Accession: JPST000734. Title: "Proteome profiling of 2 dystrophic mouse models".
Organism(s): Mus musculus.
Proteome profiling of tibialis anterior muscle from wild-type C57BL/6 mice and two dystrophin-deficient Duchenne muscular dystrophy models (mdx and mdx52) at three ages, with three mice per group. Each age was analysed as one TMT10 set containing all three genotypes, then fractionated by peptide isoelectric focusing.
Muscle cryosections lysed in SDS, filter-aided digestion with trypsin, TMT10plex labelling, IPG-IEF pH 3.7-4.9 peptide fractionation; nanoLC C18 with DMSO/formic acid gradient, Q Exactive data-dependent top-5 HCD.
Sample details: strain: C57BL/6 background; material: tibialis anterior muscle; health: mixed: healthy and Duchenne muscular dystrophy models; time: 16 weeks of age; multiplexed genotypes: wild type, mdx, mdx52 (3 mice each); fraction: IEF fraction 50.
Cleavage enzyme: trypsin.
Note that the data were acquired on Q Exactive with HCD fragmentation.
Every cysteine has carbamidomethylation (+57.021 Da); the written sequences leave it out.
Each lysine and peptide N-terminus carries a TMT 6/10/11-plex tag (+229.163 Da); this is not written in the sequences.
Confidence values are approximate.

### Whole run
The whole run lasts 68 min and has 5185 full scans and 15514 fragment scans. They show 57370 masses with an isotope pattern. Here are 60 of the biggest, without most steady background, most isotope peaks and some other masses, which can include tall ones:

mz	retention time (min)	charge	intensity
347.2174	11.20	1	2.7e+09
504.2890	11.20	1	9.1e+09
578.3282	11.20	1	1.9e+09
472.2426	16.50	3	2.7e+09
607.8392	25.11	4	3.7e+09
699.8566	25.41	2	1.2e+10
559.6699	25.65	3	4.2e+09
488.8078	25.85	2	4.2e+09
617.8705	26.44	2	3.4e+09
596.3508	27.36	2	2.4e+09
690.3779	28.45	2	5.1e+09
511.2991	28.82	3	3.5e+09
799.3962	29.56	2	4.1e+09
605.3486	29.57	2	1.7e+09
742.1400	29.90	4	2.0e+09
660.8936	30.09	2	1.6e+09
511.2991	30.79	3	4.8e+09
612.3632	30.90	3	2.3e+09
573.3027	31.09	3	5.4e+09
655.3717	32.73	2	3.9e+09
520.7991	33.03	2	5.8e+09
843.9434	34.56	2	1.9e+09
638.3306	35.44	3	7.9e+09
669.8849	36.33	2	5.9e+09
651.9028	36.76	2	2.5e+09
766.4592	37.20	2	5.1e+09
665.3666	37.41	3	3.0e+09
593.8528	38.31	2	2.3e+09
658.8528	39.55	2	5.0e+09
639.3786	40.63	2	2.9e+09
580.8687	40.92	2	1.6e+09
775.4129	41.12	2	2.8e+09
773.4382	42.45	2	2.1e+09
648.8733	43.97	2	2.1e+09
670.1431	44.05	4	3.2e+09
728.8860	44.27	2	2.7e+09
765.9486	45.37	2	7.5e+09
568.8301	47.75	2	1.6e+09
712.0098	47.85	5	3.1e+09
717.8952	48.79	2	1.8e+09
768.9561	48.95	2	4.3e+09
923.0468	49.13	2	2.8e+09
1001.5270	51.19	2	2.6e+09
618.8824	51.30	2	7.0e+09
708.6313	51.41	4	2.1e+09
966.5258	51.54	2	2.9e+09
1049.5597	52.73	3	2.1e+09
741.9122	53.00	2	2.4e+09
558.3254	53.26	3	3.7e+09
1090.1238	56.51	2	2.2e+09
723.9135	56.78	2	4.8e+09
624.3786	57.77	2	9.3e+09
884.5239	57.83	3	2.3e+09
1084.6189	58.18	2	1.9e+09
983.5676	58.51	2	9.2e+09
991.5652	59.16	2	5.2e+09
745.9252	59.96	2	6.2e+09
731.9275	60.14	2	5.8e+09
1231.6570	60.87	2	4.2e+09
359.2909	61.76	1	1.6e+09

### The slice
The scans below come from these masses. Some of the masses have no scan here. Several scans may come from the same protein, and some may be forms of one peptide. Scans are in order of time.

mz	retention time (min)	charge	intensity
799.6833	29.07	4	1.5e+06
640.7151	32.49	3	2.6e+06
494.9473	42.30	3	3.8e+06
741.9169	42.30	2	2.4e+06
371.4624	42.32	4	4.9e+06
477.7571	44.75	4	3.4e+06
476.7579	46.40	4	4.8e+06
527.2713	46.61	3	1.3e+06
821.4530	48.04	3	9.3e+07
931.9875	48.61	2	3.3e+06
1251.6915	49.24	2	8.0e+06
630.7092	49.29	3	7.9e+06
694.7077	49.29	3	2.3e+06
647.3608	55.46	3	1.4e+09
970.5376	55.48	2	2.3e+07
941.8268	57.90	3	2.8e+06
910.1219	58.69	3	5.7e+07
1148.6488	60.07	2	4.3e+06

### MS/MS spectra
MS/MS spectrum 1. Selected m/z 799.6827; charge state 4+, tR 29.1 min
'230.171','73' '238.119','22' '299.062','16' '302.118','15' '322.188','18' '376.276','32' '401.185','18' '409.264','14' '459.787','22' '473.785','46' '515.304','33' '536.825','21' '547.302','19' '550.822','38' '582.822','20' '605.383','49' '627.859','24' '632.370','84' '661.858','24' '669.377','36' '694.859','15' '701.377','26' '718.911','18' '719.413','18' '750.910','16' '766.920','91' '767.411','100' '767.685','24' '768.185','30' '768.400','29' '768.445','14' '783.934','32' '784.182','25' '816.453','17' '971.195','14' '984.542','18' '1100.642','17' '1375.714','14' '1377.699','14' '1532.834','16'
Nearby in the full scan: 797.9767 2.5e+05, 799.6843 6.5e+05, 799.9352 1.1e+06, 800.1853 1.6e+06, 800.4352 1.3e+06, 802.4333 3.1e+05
First choice: TKEEM(+15.99)APGM(+15.99)VVPGDGKEDTQK
How sure: very likely, 90%
Identified fragments: y10++ 766.920 | y7++ 632.370 | intact tag 230.171 | y3 605.383 | b4++ 473.785 | y1 376.276 | b6++ 582.822 | b5++ 547.302 | int PGM(+15.99)V 401.185 | b6-CH4SO 1100.642 | y11++ 816.453 | y10 1532.834 | int PGM(+15.99) 302.118 | b3++ 409.264

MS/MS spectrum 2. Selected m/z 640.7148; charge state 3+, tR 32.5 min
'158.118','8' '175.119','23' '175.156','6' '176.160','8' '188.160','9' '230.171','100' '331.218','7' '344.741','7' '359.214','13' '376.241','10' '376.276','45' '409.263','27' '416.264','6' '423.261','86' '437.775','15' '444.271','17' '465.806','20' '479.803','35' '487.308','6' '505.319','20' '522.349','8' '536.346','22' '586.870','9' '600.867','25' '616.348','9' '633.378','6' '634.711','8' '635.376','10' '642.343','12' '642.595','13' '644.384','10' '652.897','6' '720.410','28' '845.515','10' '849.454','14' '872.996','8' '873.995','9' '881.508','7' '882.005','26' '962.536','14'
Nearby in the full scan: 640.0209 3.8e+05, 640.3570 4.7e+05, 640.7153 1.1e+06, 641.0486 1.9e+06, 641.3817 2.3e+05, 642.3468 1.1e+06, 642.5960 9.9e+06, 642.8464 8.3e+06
First choice: EKEILESQEK
How sure: near certain, 99%
Identified fragments: intact tag 230.171 | b3++ 423.261 | y1 376.276 | b4++ 479.803 | y4 720.410 | b6++ 600.867 | b5++ 536.346 | y2 505.319 | y5 849.454 | y6 962.536 | b1 359.214 | b7-H2O++ 635.376 | b7++ 644.384 | b3 845.515 | y3-NH3 616.348 | parent-H2O+++ 634.711 | a1 331.218 | y2-H2O 487.308 | y3 633.378

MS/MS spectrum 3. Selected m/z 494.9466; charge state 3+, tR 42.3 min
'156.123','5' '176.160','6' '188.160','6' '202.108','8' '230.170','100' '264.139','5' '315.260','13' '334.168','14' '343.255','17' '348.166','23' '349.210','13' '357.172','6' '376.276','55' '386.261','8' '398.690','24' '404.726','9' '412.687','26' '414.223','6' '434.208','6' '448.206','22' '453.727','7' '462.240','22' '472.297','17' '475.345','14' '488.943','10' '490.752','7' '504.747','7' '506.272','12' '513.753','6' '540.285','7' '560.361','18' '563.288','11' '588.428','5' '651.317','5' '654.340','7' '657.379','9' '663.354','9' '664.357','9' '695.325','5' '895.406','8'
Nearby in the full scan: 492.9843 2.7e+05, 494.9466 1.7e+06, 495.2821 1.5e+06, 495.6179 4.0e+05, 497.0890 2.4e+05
First choice: IEANEALVK and a calcium ion in place of two protons (+37.947 Da), position not fixed by the fragments
How sure: very likely, 90%
Identified fragments: intact tag 230.170 | y1 376.276 | y6-NH3++ 462.240 | b1 343.255 | b2 472.297 | y2 475.345 | a1 315.260 | y7++ 506.272 | parent-H2O+++ 488.943 | b4 657.379 | y5-H2O++ 404.726 | b6 895.406 | y3 588.428

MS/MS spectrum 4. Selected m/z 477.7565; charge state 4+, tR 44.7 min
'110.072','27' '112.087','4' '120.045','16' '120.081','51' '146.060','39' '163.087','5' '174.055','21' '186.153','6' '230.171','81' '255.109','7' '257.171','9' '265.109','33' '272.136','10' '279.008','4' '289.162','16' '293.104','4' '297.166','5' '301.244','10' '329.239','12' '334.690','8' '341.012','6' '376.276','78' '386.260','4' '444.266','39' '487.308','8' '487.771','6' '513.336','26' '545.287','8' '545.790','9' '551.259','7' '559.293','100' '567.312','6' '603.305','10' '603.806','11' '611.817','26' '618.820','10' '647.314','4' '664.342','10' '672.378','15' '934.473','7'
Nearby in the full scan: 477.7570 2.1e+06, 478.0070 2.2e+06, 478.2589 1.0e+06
First choice: VDDLFDRDW(+3.99)HK
How sure: very likely, 90%
Identified fragments: b3 559.293 | intact tag 230.171 | y1 376.276 | imm(F) 120.081 | b2 444.266 | imm(H) 110.072 | y2 513.336 | b4 672.378 | b1 329.239 | b8++ iso1 603.806 | y7++ 618.820 | a1 301.244 | b8++ 603.305 | int DR 272.136 | y2++ 257.171 | b7++ 545.790 | y6++ 545.287 | b6 934.473 | y5++ 487.771 | imm(R-NH3) 112.087

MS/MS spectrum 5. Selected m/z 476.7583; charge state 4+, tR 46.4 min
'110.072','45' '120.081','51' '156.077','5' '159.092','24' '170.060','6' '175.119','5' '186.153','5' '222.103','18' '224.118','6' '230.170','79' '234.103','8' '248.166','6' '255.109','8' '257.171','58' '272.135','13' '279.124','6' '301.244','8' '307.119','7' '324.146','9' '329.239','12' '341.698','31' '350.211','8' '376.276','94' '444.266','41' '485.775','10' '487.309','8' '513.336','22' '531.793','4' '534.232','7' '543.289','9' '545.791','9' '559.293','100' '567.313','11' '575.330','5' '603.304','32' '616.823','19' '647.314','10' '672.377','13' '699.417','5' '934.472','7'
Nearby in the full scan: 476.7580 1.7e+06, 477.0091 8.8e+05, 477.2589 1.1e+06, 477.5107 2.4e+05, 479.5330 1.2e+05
Against scan 4, this peptide measures about 3.99 Da lighter. Shared peaks include scan 4's b3, b4, b6, b7++, b8++, y1, y2 and y2++. Moved by the same mass, divided by the ion's charge: scan 4's y5++ to 485.775, y6++ to 543.289, y7++ to 616.823.
First choice: VDDLFDRDWHK
How sure: near certain, 99%
Identified fragments: b3 559.293 | y1 376.276 | intact tag 230.170 | y2++ 257.171 | imm(F) 120.081 | imm(H) 110.072 | b2 444.266 | b8++ 603.304 | y3-NH3++ 341.698 | imm(W) 159.092 | y2 513.336 | y7++ 616.823 | b4 672.377 | int DR 272.135 | b1 329.239 | y5++ 485.775 | int WH 324.146 | b7++ 545.791 | y6++ 543.289 | a1 301.244 | y3++ 350.211 | int FDRD 534.232 | b6 934.472 | y3 699.417

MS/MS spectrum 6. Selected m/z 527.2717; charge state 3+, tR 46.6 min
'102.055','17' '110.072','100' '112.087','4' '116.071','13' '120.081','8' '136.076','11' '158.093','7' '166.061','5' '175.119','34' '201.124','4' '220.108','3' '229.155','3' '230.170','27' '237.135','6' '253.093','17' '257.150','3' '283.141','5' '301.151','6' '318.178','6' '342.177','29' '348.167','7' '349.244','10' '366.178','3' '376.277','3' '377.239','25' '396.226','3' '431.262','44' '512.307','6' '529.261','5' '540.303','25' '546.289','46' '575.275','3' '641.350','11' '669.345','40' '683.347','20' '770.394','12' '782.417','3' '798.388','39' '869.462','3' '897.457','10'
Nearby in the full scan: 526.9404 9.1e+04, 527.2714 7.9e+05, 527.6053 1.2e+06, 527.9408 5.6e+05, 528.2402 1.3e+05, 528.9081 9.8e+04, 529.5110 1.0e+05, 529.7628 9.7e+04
First choice: FYEEVHDLE(+14.02)R
How sure: very likely, 90%
Identified fragments: imm(H) 110.072 | y4 546.289 | y3 431.262 | b3 669.345 | b4 798.388 | y1 175.119 | y5++ 342.177 | intact tag 230.170 | b1 377.239 | b2 540.303 | y5 683.347 | int HD 253.093 | imm(E) 102.055 | a4 770.394 | imm(Y) 136.076 | a3 641.350 | b5 897.457 | a1 349.244 | imm(F) 120.081 | y1-NH3 158.093 | int EVH-H2O 348.167 | y2 318.178 | y2-NH3 301.151 | a2 512.307 | int VH 237.135 | y4-NH3 529.261 | imm(R-NH3) 112.087 | int EVH 366.178 | int LE(+14.02)-CO 229.155 | a5 869.462 | int LE(+14.02) 257.150 | b7++ 575.275 | y6 782.417

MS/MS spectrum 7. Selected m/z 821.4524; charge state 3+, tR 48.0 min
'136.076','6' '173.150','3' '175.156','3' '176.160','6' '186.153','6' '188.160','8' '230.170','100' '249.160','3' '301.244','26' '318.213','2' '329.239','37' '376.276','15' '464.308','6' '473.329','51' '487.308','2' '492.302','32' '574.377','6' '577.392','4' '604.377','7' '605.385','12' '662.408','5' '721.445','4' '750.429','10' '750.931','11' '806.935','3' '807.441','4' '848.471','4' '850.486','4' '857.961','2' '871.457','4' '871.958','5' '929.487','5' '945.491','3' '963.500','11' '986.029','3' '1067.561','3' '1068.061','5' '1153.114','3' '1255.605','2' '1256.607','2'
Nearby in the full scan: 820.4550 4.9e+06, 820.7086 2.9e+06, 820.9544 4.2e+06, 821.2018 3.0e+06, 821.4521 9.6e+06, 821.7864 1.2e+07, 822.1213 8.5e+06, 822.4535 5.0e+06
First choice: VYIGGEDYEKEFTPK
How sure: near certain, 99%
Identified fragments: intact tag 230.170 | y2 473.329 | b1 329.239 | b2 492.302 | a1 301.244 | y1 376.276 | b3 605.385 | b7 963.500 | y8++ iso1 750.931 | y8++ 750.429 | y6++ 604.377 | imm(Y) 136.076 | a2 464.308 | y3 574.377 | y12++ 929.487 | b11++ iso1 871.958 | y14++ iso1 1068.061 | b4 662.408 | y4 721.445 | y5 850.486 | b11++ 871.457 | a3 577.392 | b10++ iso1 807.441 | b6 848.471 | y14++ 1067.561 | b7-H2O 945.491 | y13++ 986.029 | b10++ 806.935 | b9 iso1 1256.607 | b9 1255.605 | int EK 487.308

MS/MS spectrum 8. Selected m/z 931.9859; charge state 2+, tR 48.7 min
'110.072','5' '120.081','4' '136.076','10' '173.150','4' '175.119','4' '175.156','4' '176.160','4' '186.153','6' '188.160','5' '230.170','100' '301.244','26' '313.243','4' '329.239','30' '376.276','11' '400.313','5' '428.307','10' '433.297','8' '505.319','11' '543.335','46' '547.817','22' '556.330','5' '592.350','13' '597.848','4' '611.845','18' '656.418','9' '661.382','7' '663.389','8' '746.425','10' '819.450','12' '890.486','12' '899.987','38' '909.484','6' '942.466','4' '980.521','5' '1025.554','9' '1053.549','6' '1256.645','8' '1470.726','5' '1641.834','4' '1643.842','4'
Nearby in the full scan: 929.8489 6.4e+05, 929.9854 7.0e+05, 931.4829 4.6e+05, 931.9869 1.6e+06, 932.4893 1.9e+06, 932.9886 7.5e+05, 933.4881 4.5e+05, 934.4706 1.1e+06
First choice: VVDLM(+31.99)AYM(+15.99)ASKE
How sure: very likely, 90%
Identified fragments: intact tag 230.170 | b3 543.335 | parent-CH4SO++ 899.987 | b1 329.239 | a1 301.244 | y3 592.350 | b5 819.450 | b6 890.486 | y2 505.319 | b2 428.307 | imm(Y) 136.076 | y5-CH4SO 746.425 | a7 1025.554 | b4 656.418 | y4 663.389 | y9-CH4SO 1256.645 | b7 1053.549 | y6-CH4SO 909.484 | a2 400.313 | y7-CH4SO 980.521

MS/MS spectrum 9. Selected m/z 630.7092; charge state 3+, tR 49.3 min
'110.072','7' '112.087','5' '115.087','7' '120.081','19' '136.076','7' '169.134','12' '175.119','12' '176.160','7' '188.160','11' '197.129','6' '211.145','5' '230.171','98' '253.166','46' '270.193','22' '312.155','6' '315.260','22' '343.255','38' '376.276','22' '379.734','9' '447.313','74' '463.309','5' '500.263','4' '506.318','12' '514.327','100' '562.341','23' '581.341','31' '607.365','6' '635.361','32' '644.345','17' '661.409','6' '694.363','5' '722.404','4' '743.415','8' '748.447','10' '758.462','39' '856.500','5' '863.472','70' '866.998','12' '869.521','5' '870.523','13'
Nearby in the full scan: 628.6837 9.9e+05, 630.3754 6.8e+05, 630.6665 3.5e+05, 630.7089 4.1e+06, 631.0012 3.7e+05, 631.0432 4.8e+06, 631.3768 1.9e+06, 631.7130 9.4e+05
First choice: IYELDLRPVDAK
How sure: near certain, 99%
Identified fragments: y7++ 514.327 | intact tag 230.171 | y2 447.313 | b5 863.472 | y5 758.462 | b1 343.255 | b3 635.361 | y3 562.341 | int LR 270.193 | y1 376.276 | a1 315.260 | b2 506.318 | int PV-CO 169.134 | b4 748.447 | y5++ 379.734 | imm(Y) 136.076 | y4 661.409 | a3 607.365 | int PVD 312.155 | int PV 197.129 | imm(R-NH3) 112.087 | b10++ 722.404

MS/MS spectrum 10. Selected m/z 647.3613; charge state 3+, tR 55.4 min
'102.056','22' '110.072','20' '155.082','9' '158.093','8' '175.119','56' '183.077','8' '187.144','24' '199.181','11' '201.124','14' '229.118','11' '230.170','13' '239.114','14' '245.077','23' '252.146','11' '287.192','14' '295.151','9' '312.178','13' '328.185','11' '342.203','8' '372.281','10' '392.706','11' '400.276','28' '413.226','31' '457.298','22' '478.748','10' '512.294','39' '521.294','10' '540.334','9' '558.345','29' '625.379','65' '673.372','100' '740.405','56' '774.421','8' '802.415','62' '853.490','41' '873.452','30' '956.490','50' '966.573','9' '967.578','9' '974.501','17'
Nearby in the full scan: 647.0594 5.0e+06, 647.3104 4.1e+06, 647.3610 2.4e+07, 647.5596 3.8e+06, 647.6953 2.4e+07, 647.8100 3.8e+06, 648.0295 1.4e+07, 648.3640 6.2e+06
First choice: GIGTDEATIIDIVTHR
How sure: near certain, 99%
Identified fragments: b5 673.372 | y5 625.379 | b6 802.415 | y1 175.119 | y6 740.405 | b8-H2O 956.490 | y7 853.490 | y4 512.294 | y3 413.226 | b7 873.452 | b4 558.345 | b2 400.276 | int DE 245.077 | b3 457.298 | imm(E) 102.056 | imm(H) 110.072 | b8 974.501 | b1 287.192 | int VT 201.124 | int TH 239.114 | y2 312.178 | intact tag 230.170 | int ID 229.118 | int DIV 328.185 | a2 372.281 | b4-H2O 540.334 | y8 iso1 967.578 | y2-NH3 295.151 | y8 966.573 | y1-NH3 158.093 | int IID 342.203 | a6 774.421

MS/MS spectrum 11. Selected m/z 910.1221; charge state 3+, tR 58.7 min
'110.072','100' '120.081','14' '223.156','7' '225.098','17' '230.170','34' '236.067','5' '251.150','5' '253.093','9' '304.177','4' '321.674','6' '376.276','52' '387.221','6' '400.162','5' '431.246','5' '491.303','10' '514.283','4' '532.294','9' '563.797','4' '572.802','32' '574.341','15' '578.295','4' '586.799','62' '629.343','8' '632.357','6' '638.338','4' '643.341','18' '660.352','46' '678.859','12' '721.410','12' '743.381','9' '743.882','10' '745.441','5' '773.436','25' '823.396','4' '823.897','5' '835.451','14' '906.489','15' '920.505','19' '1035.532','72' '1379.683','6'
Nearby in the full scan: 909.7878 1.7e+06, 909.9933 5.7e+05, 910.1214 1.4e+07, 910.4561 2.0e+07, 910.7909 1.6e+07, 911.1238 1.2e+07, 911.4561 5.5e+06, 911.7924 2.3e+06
First choice: GSGTQLFDHIAECLANFM(+15.99)DK
How sure: near certain, 99%
Identified fragments: imm(H) 110.072 | b8 1035.532 | b9++ 586.799 | y1 376.276 | b5 660.352 | intact tag 230.170 | b6 773.436 | b7 920.505 | b10++ 643.341 | int DH-CO 225.098 | y3-CH4SO 574.341 | y6-CH4SO 906.489 | imm(F) 120.081 | y5-CH4SO 835.451 | b11++ 678.859 | y4-CH4SO 721.410 | y2 491.303 | b12++ iso1 743.882 | int DH 253.093 | b4 532.294 | b12++ 743.381 | int HI-CO 223.156 | a5 632.357 | y10-CH4SO 1379.683 | a6 745.441 | int HI 251.150 | b3 431.246 | b13++ iso1 823.897 | int FDH 400.162 | b4-H2O 514.283 | y3 638.338 | b13++ 823.396

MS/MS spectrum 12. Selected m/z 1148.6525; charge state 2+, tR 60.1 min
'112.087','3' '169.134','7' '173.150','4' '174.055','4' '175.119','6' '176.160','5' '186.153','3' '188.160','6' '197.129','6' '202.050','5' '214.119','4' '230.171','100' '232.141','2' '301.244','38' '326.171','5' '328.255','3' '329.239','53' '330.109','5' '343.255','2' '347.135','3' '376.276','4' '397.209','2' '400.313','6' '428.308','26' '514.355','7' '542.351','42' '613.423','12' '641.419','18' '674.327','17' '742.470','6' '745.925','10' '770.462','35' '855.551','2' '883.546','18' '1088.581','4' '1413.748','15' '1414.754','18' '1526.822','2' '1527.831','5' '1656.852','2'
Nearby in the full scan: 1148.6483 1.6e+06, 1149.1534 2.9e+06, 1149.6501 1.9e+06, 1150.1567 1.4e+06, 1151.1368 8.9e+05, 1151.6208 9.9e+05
First choice: VVNVELPVEANLVW(+31.99)QLGR
How sure: very likely, 85%
Identified fragments: intact tag 230.171 | b1 329.239 | b3 542.351 | a1 301.244 | b5 770.462 | b2 428.308 | b4 641.419 | b6 883.546 | y12 iso1 1414.754 | y5-NH3 674.327 | y12 1413.748 | a4 613.423 | a3 514.355 | int PV-CO 169.134 | y1 175.119 | a5 742.470 | a2 400.313 | int PV 197.129 | int PVE 326.171 | y9 1088.581 | int VN 214.119 | imm(R-NH3) 112.087 | int W(+31.99)Q 347.135 | y2 232.141 | y13 1526.822 | int PVEA 397.209 | a6 855.551

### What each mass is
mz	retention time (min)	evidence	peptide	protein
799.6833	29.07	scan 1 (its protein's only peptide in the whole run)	TKEEM(+15.99)APGM(+15.99)VVPGDGKEDTQK	Eif4enif1 (rests on one peptide)
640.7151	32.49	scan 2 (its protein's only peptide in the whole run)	EKEILESQEK	Kif16b (rests on one peptide)
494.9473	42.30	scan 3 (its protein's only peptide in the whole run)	IEANEALVK with a calcium ion in place of two protons (+37.947 Da) (unlocalised)	Atp5f1d (rests on one peptide)
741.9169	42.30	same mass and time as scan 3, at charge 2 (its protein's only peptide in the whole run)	IEANEALVK and a calcium ion in place of two protons (+37.947 Da), position not fixed by the fragments	Atp5f1d (rests on one peptide)
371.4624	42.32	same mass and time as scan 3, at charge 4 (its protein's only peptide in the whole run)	IEANEALVK with a calcium ion in place of two protons (+37.947 Da) (unlocalised)	Atp5f1d (rests on one peptide)
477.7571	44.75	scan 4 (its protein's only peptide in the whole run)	VDDLFDRDW(+3.99)HK	Col22a1 (rests on one peptide)
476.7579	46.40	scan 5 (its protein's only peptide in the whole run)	VDDLFDRDWHK	Col22a1 (rests on one peptide)
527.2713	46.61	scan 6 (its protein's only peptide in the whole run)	FYEEVHDLE(+14.02)R	Nap1l4 (or a close relative) (rests on one peptide)
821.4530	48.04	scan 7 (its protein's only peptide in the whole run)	VYIGGEDYEKEFTPK	Inmt (rests on one peptide)
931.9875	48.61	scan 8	VVDLM(+31.99)AYM(+15.99)ASKE	Gapdh
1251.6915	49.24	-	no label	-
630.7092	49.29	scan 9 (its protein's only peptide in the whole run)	IYELDLRPVDAK	Arhgap5 (rests on one peptide)
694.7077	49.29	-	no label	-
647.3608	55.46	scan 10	GIGTDEATIIDIVTHR	Anxa6
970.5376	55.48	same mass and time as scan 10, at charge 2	GIGTDEATIIDIVTHR	Anxa6
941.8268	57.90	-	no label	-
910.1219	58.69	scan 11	GSGTQLFDHIAECLANFM(+15.99)DK	Hk2
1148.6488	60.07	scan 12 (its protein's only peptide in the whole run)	VVNVELPVEANLVW(+31.99)QLGR	Hsph1 (rests on one peptide)